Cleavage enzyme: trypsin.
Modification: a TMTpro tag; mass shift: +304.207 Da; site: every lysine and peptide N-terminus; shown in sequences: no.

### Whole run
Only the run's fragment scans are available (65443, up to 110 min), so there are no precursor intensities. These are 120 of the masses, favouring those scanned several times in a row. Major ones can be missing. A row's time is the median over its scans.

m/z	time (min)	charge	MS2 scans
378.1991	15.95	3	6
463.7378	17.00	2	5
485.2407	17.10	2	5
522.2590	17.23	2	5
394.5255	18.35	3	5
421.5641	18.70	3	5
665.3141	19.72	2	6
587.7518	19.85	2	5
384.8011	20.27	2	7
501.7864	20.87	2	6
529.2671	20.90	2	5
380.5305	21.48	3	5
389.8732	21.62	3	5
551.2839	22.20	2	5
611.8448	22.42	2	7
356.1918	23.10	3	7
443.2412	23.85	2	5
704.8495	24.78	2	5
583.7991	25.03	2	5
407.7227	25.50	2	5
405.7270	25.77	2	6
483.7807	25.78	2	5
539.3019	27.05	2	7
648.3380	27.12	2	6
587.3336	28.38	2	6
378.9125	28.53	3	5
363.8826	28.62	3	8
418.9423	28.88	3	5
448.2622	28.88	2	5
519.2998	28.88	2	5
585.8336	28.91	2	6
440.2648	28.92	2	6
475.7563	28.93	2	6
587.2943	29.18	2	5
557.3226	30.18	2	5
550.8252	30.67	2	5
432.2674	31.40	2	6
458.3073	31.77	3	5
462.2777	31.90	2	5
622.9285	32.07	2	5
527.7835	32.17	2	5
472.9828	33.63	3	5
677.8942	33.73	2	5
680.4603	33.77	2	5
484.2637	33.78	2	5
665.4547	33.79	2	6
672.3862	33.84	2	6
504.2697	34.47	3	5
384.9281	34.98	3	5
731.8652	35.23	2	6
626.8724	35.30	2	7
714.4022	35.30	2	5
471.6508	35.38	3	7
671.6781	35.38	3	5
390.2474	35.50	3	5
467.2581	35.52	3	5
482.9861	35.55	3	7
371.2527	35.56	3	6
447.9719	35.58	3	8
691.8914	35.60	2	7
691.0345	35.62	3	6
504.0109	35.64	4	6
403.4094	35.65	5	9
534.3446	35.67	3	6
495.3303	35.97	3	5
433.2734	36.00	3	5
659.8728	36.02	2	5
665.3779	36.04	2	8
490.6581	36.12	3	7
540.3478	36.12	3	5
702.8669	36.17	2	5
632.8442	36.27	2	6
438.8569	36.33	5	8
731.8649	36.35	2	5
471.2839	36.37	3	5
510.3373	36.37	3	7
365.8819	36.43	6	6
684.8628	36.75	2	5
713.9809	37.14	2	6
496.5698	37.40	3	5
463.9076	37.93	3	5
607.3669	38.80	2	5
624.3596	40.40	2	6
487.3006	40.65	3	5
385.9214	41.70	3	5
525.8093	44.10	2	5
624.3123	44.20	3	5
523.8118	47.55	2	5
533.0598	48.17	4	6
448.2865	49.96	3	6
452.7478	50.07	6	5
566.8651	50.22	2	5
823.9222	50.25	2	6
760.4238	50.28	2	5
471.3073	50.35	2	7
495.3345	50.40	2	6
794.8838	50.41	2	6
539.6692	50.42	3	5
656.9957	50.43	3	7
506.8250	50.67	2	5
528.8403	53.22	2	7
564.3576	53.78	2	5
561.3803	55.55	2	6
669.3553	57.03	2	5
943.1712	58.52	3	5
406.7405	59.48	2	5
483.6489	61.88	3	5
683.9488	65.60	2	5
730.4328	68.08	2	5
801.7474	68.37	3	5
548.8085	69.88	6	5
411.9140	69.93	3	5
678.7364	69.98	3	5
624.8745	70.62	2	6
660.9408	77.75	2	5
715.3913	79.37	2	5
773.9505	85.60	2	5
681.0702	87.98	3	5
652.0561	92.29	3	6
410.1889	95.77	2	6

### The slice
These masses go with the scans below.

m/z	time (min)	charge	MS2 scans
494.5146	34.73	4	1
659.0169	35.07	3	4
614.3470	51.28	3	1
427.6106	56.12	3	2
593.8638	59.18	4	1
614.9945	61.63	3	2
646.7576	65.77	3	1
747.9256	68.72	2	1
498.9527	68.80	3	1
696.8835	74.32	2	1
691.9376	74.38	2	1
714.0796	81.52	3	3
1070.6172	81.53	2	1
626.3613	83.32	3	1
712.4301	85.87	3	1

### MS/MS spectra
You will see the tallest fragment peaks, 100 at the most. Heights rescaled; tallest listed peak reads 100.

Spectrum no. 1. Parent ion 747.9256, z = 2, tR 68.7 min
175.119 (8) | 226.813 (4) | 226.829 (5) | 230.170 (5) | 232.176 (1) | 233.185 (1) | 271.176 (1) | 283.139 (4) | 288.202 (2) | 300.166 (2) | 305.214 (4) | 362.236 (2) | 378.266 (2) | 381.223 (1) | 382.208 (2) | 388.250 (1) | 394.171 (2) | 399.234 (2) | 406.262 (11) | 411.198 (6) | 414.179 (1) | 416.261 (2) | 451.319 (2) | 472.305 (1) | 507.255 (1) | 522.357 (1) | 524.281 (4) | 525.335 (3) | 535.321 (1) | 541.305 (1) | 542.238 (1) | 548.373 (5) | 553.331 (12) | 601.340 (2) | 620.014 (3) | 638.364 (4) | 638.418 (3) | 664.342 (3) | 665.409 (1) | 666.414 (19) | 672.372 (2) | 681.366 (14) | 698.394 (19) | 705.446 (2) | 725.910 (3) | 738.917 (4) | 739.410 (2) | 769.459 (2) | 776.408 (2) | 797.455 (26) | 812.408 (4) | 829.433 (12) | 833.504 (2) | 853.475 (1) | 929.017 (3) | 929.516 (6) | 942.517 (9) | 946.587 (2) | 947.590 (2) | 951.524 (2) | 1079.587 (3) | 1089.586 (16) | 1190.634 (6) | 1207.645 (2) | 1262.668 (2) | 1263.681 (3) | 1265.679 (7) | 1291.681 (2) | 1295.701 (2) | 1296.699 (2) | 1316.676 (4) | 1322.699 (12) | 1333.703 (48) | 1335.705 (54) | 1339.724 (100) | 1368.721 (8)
Best match: TFIMPGQQLR (99%)
Marked peaks: y1 (175.119), y2-NH3 (271.176), internal PGQ (283.139), y2 (288.202), whole tag (305.214), a1 (378.266), y3-NH3 (399.234), b1 (406.262), internal PGQQ (411.198), internal MPGQ (414.179), y3 (416.261), internal PGQQL (524.281), a2 (525.335), b2-H2O (535.321), b2 (553.331), y5 (601.340), a3 (638.418), b3 (666.414), y6-NH3 (681.366), y6 (698.394), parent-H2O²⁺ (738.917), parent-NH3²⁺ (739.410), a4 (769.459), b4 (797.455), y7-NH3 (812.408), y7 (829.433), y8 (942.517), b6 (951.524), b7 (1079.587), y9 (1089.586), b8 (1207.645)

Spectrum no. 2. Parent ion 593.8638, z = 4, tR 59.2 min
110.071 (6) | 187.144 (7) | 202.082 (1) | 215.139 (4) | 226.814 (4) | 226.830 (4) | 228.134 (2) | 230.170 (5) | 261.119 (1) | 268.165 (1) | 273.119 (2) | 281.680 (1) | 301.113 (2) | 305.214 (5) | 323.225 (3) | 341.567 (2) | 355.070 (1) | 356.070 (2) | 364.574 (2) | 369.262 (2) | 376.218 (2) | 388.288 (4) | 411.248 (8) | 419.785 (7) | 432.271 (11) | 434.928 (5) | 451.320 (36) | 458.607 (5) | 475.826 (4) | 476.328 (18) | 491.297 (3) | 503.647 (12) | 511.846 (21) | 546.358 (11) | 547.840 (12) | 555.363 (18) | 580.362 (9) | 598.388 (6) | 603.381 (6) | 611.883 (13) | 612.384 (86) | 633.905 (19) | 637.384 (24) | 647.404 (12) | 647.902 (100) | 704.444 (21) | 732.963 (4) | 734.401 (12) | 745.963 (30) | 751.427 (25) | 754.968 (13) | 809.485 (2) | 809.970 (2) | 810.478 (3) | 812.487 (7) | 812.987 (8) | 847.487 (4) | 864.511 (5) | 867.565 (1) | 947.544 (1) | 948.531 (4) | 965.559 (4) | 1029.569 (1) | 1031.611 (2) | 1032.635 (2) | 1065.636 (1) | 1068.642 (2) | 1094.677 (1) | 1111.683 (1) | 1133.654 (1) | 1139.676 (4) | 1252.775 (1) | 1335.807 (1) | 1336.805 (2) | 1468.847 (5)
Best match: KTIASNAITINGEK (99%)
Marked peaks: internal TI-CO (187.144), internal SN (202.082), internal TI (215.139), internal IN (228.134), internal ASN (273.119), y2-H2O²⁺ (281.680), internal NGE (301.113), whole tag (305.214), b1²⁺ (369.262), y4²⁺ (376.218), b2²⁺ (419.785), y1 (451.320), b3²⁺ (476.328), b4²⁺ (511.846), b5-H2O²⁺ (546.358), b5²⁺ (555.363), y2 (580.362), b6-H2O²⁺ (603.381), b6²⁺ (612.384), y3 (637.384), b7²⁺ (647.902), b8²⁺ (704.444), y4-NH3 (734.401), b9-H2O²⁺ (745.963), y4 (751.427), b9²⁺ (754.968), y5-NH3 (847.487), y5 (864.511), y6-H2O (947.544), y6-NH3 (948.531), y6 (965.559)

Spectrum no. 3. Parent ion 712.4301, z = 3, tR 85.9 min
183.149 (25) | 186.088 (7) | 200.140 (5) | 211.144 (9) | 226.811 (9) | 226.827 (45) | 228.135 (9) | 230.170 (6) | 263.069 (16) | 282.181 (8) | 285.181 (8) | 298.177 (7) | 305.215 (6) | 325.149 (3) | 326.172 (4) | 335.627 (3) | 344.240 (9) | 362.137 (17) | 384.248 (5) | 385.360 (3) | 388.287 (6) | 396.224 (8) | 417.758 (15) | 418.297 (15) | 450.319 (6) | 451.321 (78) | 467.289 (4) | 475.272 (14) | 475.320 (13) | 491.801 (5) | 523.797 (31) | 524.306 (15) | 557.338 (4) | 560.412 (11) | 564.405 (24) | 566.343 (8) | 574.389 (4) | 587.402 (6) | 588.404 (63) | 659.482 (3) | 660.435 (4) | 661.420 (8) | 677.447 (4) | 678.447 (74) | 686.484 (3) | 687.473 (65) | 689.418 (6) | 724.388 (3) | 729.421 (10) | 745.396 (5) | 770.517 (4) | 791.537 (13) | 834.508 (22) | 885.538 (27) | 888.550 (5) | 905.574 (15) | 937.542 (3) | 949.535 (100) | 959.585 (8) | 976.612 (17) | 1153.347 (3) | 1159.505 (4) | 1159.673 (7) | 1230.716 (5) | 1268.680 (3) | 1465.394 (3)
Best match: LGIVM[Oxidation]DPIANINIK (99%)
Marked peaks: internal PI-CO (183.149), internal AN (186.088), internal NI-CO (200.140), internal PI (211.144), internal NI (228.135), internal M[Oxidation]D (263.069), internal PIA (282.181), whole tag (305.215), internal DPI (326.172), internal VM[Oxidation]D (362.137), internal PIAN (396.224), b1 (418.297), y1 (451.321), b2 (475.320), a3 (560.412), y2 (564.405), b3 (588.404), a4 (659.482), y3-H2O (660.435), y3-NH3 (661.420), y3 (678.447), b4 (687.473), y4 (791.537), b5 (834.508), b6-CH4SO (885.538), y5-NH3 (888.550), y5 (905.574), b6 (949.535), y6-NH3 (959.585), y6 (976.612), b8 (1159.673), b9 (1230.716)

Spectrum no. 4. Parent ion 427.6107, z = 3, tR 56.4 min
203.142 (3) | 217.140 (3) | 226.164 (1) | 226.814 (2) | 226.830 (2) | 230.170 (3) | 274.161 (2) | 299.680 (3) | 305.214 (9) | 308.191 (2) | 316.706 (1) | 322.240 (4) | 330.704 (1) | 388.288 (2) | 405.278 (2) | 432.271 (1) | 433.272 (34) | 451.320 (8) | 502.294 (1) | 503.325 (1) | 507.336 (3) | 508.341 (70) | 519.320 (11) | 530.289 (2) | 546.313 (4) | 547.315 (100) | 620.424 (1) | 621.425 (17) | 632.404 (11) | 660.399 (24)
Best match: no peptide assigned

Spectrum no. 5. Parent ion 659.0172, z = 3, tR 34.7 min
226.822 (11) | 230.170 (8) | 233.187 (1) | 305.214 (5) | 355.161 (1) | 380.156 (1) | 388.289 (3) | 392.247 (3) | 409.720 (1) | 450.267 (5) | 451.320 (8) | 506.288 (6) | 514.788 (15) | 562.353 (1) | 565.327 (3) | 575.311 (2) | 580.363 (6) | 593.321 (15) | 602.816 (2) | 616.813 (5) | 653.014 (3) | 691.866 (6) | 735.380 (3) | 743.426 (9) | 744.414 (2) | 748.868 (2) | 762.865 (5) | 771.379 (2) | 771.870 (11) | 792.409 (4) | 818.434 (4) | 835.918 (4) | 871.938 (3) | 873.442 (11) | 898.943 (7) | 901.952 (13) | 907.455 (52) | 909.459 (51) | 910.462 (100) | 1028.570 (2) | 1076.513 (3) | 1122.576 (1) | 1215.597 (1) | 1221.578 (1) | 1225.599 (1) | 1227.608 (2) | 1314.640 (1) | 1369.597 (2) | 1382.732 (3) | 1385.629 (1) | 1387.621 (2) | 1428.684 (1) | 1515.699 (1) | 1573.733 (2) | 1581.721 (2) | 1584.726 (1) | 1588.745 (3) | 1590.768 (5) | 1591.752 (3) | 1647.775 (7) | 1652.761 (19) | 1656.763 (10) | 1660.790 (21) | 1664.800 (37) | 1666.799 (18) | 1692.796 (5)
Best match: SNSPQEERYEK (99%)
Marked peaks: whole tag (305.214), internal PQE (355.161), b1 (392.247), y4²⁺ (450.267), y1 (451.320), b2 (506.288), y5²⁺ (514.788), y2-H2O (562.353), a3 (565.327), b3-H2O (575.311), y2 (580.363), b3 (593.321), b8²⁺ (616.813), parent-H2O³⁺ (653.014), y8²⁺ (691.866), y9²⁺ (735.380), y3 (743.426), b10²⁺ (762.865), y10²⁺ (792.409), b5 (818.434), y5 (1028.570), b7 (1076.513), b8-NH3 (1215.597), y8 (1382.732)

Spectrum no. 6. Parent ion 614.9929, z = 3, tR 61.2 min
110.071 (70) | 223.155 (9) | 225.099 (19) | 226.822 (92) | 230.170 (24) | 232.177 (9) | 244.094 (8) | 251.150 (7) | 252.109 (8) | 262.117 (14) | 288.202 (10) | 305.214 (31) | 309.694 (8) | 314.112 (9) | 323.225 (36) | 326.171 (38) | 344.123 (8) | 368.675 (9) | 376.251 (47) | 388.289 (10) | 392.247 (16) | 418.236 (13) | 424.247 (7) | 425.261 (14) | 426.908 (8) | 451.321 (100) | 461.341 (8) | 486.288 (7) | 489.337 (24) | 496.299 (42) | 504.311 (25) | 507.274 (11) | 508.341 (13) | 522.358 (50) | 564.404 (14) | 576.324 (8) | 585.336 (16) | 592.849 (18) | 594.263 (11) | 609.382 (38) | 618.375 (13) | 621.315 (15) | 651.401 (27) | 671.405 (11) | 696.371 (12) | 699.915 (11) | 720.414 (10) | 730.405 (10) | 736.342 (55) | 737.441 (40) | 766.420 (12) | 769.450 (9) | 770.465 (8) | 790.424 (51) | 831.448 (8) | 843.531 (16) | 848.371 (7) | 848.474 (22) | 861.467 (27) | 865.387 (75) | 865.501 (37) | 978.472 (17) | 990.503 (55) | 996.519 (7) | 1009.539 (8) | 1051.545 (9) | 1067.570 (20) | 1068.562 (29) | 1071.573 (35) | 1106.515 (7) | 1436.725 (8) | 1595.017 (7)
Best match: SDNDELQQIAHLR (99%)
Marked peaks: imm. H (110.071), y2 (288.202), whole tag (305.214), b1 (392.247), y3 (425.261), y4 (496.299), b2 (507.274), y5 (609.382), b3 (621.315), y6-NH3 (720.414), b4 (736.342), y6 (737.441), y7-NH3 (848.474), b5 (865.387), y7 (865.501), b6 (978.472)

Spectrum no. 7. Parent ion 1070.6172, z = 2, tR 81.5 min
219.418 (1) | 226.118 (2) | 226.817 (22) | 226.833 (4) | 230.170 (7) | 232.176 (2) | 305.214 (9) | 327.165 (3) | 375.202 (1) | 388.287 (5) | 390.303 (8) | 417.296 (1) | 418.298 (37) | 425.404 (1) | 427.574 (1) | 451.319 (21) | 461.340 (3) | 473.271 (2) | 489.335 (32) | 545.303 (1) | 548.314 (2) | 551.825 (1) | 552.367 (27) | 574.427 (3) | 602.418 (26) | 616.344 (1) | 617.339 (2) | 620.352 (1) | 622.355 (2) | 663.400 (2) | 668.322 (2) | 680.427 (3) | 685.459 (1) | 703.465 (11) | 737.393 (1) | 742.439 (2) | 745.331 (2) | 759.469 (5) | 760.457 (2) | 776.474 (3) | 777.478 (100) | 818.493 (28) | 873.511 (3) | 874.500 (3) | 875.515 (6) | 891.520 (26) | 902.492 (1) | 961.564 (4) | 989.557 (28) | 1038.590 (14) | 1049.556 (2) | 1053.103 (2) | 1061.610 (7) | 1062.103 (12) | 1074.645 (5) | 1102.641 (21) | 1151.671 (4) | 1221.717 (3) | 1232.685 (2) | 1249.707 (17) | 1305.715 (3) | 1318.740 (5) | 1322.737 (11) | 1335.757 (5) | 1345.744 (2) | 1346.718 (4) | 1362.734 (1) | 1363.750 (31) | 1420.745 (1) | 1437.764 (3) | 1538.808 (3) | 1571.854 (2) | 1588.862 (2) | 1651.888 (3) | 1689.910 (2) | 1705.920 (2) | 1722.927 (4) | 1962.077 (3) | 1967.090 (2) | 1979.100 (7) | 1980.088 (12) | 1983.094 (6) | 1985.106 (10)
Best match: LALTDGNLFNPQTK (99%)
Marked peaks: internal PQ (226.118), whole tag (305.214), internal PQT (327.165), internal NLF (375.202), a1 (390.303), b1 (418.298), y1 (451.319), a2 (461.340), b2 (489.335), y2 (552.367), a3 (574.427), b3 (602.418), y3-NH3 (663.400), y3 (680.427), b4-H2O (685.459), b4 (703.465), y4-H2O (759.469), y4-NH3 (760.457), y4 (777.478), b5 (818.493), y5-H2O (873.511), y5-NH3 (874.500), b6 (875.515), y5 (891.520), a7 (961.564), b7 (989.557), y6 (1038.590), parent-H2O²⁺ (1061.610), parent-NH3²⁺ (1062.103), a8 (1074.645), b8 (1102.641), y7 (1151.671), a9 (1221.717), b9-NH3 (1232.685), b9 (1249.707), y9-NH3 (1305.715), y9 (1322.737), a10 (1335.757), b10-H2O (1345.744), b10-NH3 (1346.718), b10 (1363.750), y10-NH3 (1420.745), y10 (1437.764), y11 (1538.808), b12 (1588.862), y12 (1651.888), b13 (1689.910), y13-NH3 (1705.920), y13 (1722.927)

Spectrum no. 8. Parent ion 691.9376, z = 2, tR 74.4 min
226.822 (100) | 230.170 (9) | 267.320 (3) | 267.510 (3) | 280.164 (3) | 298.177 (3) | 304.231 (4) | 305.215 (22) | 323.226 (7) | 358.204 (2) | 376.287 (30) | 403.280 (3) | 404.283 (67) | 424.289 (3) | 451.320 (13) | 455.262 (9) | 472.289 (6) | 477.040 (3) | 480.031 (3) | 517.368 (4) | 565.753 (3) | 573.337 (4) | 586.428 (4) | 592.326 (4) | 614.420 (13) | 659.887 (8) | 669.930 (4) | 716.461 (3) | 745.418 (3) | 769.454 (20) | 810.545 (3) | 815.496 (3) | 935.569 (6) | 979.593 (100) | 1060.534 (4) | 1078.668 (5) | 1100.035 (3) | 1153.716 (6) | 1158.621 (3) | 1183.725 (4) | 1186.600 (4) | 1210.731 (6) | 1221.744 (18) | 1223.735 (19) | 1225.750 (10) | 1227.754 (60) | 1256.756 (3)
Best match: VPLPVTPSLR (55%)
Marked peaks: internal PVT-H2O (280.164), internal PVT (298.177), whole tag (305.215), y3-NH3 (358.204), a1 (376.287), b1 (404.283), y4-NH3 (455.262), y4 (472.289), y5 (573.337), a3 (586.428), b3 (614.420), y7 (769.454), b5 (810.545), y9 (979.593)

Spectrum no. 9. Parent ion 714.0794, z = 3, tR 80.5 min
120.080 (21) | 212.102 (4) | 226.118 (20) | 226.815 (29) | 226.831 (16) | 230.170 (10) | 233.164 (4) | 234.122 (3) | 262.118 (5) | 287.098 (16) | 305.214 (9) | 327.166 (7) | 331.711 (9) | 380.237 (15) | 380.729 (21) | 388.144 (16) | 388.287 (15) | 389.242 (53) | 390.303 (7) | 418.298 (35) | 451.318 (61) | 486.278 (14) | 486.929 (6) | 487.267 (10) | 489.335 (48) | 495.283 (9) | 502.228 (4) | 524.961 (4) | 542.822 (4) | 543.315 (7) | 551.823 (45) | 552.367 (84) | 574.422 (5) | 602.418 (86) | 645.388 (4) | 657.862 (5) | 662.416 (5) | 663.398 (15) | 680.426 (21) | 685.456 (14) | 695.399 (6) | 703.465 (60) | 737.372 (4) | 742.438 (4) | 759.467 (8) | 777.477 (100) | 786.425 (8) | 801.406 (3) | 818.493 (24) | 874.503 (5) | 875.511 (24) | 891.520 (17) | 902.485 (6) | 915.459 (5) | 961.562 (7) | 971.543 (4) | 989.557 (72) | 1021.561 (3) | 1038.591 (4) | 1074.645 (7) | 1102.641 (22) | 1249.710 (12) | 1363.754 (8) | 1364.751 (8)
Same neutral mass as scan 7, in a different charge state. The peaks in common include scan 7's b9, b10, y1, y2, y3, y4, y5 and y6.
Best match: LALTDGNLFNPQTK (99%)
Marked peaks: imm. F (120.080), internal NP (212.102), internal PQ (226.118), internal FN-CO (234.122), internal FN (262.118), internal DGN (287.098), whole tag (305.214), internal PQT (327.166), y3-H2O²⁺ (331.711), y4-H2O²⁺ (380.237), y4-NH3²⁺ (380.729), internal TDGN (388.144), y4²⁺ (389.242), a1 (390.303), b1 (418.298), y1 (451.318), b2 (489.335), y2 (552.367), a3 (574.422), b3 (602.418), y3-H2O (662.416), y3-NH3 (663.398), y3 (680.426), b4-H2O (685.456), b4 (703.465), y4-H2O (759.467), y4 (777.477), b5 (818.493), b6 (875.511), y5 (891.520), a7 (961.562), b7-H2O (971.543), b7 (989.557), y6-NH3 (1021.561), y6 (1038.591), a8 (1074.645), b8 (1102.641), b9 (1249.710), b10 (1363.754), b10 13C (1364.751)

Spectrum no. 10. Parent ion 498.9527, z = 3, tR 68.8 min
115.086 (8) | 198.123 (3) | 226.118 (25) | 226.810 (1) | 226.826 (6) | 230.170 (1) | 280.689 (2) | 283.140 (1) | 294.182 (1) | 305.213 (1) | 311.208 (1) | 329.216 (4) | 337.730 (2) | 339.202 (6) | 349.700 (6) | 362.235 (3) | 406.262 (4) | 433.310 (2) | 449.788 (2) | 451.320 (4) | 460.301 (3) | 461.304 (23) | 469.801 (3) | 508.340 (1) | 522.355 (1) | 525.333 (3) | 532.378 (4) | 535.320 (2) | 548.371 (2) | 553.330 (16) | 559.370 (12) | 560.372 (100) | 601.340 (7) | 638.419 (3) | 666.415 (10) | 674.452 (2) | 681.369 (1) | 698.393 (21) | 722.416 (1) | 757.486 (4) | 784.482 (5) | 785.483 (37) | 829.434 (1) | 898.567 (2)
Same neutral mass as scan 1, in a different charge state and at about the same time. Recurring here: that scan's b1, b2, b3, y5, y6 and y7.
Best match: TFIMPGQQLR (99%)
Marked peaks: internal PGQ (283.140), whole tag (305.213), y6²⁺ (349.700), b1 (406.262), a2 (525.333), b2-H2O (535.320), b2 (553.330), y5 (601.340), a3 (638.419), b3 (666.415), y6-NH3 (681.369), y6 (698.393), y7 (829.434)

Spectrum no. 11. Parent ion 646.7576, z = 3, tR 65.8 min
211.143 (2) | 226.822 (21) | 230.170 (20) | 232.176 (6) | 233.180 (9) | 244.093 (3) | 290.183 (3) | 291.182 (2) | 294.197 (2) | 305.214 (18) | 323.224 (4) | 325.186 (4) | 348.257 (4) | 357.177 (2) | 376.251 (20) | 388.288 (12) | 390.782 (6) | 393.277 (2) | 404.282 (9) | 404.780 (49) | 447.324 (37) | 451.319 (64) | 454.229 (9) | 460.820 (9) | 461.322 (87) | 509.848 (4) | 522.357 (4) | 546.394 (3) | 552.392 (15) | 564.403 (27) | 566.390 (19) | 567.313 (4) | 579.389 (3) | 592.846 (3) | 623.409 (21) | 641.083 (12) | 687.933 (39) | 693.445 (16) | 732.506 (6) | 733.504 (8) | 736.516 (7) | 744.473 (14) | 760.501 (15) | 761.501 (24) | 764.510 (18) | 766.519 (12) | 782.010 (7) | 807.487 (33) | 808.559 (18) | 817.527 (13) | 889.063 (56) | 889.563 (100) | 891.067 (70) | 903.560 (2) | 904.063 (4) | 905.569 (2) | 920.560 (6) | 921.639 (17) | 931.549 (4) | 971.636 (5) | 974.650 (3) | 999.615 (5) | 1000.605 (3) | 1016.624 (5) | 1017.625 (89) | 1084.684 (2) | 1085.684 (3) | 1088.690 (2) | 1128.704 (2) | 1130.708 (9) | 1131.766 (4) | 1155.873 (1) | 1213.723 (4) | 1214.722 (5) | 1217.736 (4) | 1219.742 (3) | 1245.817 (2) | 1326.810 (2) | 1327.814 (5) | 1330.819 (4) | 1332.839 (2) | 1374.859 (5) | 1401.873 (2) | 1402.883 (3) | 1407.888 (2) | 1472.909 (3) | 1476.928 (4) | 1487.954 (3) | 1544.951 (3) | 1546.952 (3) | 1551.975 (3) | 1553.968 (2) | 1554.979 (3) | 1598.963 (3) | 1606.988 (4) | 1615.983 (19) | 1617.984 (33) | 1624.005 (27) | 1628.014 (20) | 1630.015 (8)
Best match: AKIPLNEIK (99%)
Marked peaks: internal IP (211.143), internal NE (244.093), whole tag (305.214), internal PLN (325.186), a1 (348.257), internal LNE (357.177), b1 (376.251), b2²⁺ (404.780), y1 (451.319), internal PLNE (454.229), b3²⁺ (461.322), b4²⁺ (509.848), y2-H2O (546.394), y2 (564.403), b5²⁺ (566.390), internal PLNEI (567.313), b6²⁺ (623.409), parent-NH3³⁺ (641.083), b7²⁺ (687.933), y3 (693.445), b8²⁺ (744.473), y8²⁺ (782.010), y4 (807.487), b2 (808.559), b3 (921.639), y6-H2O (999.615), y6-NH3 (1000.605), y6 (1017.625), y7 (1130.708), b5 (1131.766), b6 (1245.817), b7 (1374.859), b8 (1487.954)

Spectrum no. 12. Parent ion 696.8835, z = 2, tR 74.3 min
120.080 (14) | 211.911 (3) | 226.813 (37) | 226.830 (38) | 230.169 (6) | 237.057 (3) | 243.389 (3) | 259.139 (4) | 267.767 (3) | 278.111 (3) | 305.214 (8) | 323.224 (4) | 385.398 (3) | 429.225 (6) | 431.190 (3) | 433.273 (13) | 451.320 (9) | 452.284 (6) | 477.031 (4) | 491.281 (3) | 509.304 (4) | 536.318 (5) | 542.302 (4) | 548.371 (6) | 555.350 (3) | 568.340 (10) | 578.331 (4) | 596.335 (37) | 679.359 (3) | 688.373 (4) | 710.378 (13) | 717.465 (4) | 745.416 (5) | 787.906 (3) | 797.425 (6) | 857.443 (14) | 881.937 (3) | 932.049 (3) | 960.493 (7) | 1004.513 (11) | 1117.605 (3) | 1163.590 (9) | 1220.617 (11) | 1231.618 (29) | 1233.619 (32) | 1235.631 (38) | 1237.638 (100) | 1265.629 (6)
Best match: QYNFFLTR (99%)
Marked peaks: imm. F (120.080), y2-NH3 (259.139), whole tag (305.214), b1 (433.273), y4 (536.318), a2 (568.340), b2 (596.335), parent-NH3²⁺ (688.373), b3 (710.378), y6 (797.425), b4 (857.443), y7 (960.493), b5 (1004.513), b6 (1117.605)

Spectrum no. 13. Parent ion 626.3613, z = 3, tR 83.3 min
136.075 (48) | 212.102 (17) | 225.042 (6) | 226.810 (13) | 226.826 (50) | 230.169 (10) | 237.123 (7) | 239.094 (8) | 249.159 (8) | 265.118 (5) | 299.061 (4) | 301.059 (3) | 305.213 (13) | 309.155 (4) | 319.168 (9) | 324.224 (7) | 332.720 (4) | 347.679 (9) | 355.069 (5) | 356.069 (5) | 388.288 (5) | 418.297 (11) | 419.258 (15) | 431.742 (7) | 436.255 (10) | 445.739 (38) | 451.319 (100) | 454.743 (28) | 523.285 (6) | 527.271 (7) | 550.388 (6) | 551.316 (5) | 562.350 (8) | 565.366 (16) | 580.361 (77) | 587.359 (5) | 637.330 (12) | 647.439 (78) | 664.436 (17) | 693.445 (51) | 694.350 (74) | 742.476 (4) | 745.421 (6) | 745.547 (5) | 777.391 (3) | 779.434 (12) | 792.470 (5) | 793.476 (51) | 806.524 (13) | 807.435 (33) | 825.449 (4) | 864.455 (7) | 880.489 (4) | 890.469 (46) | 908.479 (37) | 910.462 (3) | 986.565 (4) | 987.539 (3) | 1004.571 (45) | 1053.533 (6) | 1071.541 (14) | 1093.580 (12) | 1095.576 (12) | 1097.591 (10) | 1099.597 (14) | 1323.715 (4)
Best match: MSGGGITYLLEK (99%)
Marked peaks: imm. Y (136.075), internal TY-CO (237.123), internal TY (265.118), whole tag (305.213), b1 (436.255), y1 (451.319), b2 (523.285), y2-H2O (562.350), y2 (580.361), b4 (637.330), y3 (693.445), b5 (694.350), a6 (779.434), y4 (806.524), b6 (807.435), a7 (880.489), b7-H2O (890.469), b7 (908.479), b8-H2O (1053.533), b8 (1071.541)

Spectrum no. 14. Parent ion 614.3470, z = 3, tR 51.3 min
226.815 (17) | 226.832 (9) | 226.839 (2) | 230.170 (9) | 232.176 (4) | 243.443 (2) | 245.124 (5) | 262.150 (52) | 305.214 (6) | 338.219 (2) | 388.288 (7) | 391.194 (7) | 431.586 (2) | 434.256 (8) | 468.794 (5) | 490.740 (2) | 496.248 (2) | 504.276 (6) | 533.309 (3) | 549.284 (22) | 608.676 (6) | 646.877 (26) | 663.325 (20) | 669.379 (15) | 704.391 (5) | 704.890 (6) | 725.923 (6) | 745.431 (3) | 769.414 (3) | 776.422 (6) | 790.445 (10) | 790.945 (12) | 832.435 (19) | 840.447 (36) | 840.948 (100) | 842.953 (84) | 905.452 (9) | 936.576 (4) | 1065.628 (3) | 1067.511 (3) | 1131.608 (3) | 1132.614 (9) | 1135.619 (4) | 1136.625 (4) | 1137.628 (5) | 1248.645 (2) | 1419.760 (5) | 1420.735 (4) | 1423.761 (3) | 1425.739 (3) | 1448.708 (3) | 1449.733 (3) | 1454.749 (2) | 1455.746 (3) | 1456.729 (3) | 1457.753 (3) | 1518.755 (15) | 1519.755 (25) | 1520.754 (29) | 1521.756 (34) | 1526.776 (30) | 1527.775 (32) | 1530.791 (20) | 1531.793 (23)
Best match: EDNLEKLESR (99%)
Marked peaks: y2-NH3 (245.124), y2 (262.150), whole tag (305.214), y3 (391.194), y8³⁺ (431.586), b1 (434.256), y5²⁺ (468.794), y4 (504.276), y6²⁺ (533.309), b2 (549.284), parent-NH3³⁺ (608.676), y8²⁺ (646.877), b3 (663.325), b6²⁺ (669.379), y9²⁺ (704.391), y9²⁺ 13C (704.890), b7²⁺ (725.923), b8²⁺ (790.445), b8²⁺ 13C (790.945), b5 (905.452), y5 (936.576), y6 (1065.628)

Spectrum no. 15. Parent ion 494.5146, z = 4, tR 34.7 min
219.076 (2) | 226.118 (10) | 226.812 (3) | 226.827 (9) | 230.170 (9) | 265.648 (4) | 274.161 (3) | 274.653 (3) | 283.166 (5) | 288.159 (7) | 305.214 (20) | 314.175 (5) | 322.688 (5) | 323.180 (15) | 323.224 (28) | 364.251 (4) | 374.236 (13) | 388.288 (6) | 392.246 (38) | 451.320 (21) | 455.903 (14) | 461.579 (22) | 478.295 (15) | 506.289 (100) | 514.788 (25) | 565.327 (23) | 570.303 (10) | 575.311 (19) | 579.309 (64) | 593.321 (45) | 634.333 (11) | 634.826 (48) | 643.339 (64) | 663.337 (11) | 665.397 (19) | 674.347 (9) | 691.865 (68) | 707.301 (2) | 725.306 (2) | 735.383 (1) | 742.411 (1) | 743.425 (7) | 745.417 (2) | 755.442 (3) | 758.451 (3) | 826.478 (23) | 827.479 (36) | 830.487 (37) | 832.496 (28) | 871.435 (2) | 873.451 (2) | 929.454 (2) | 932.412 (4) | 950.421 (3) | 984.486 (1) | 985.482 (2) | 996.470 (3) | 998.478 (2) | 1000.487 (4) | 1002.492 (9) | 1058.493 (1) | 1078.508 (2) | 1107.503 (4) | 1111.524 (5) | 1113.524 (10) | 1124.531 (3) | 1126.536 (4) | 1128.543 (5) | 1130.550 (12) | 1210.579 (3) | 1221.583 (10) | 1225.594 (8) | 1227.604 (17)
The same neutral mass as scan 5, at another charge and at about the same time. Shared peaks include that scan's b1, b2, b3, y1, y3, y5²⁺, y8²⁺ and y9²⁺.
Best match: SNSPQEERYEK (99%)
Marked peaks: internal PQ (226.118), whole tag (305.214), a1 (364.251), b1 (392.246), y1 (451.320), y8³⁺ (461.579), a2 (478.295), b2 (506.289), y5²⁺ (514.788), a3 (565.327), y6-H2O²⁺ (570.303), b3-H2O (575.311), y6²⁺ (579.309), b3 (593.321), y7-H2O²⁺ (634.333), y7-NH3²⁺ (634.826), y7²⁺ (643.339), y8²⁺ (691.865), y9²⁺ (735.383), y3 (743.425)

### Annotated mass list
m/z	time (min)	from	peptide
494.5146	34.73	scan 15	SNSPQEERYEK
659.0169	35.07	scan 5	SNSPQEERYEK
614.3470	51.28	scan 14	EDNLEKLESR
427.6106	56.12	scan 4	not assigned
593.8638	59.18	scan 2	KTIASNAITINGEK
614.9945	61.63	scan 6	SDNDELQQIAHLR
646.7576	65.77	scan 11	AKIPLNEIK
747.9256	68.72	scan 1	TFIMPGQQLR
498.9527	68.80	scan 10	TFIMPGQQLR
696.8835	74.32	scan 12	QYNFFLTR
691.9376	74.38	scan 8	VPLPVTPSLR (uncertain)
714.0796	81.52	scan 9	LALTDGNLFNPQTK
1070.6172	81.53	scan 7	LALTDGNLFNPQTK
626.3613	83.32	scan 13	MSGGGITYLLEK
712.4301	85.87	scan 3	LGIVM[Oxidation]DPIANINIK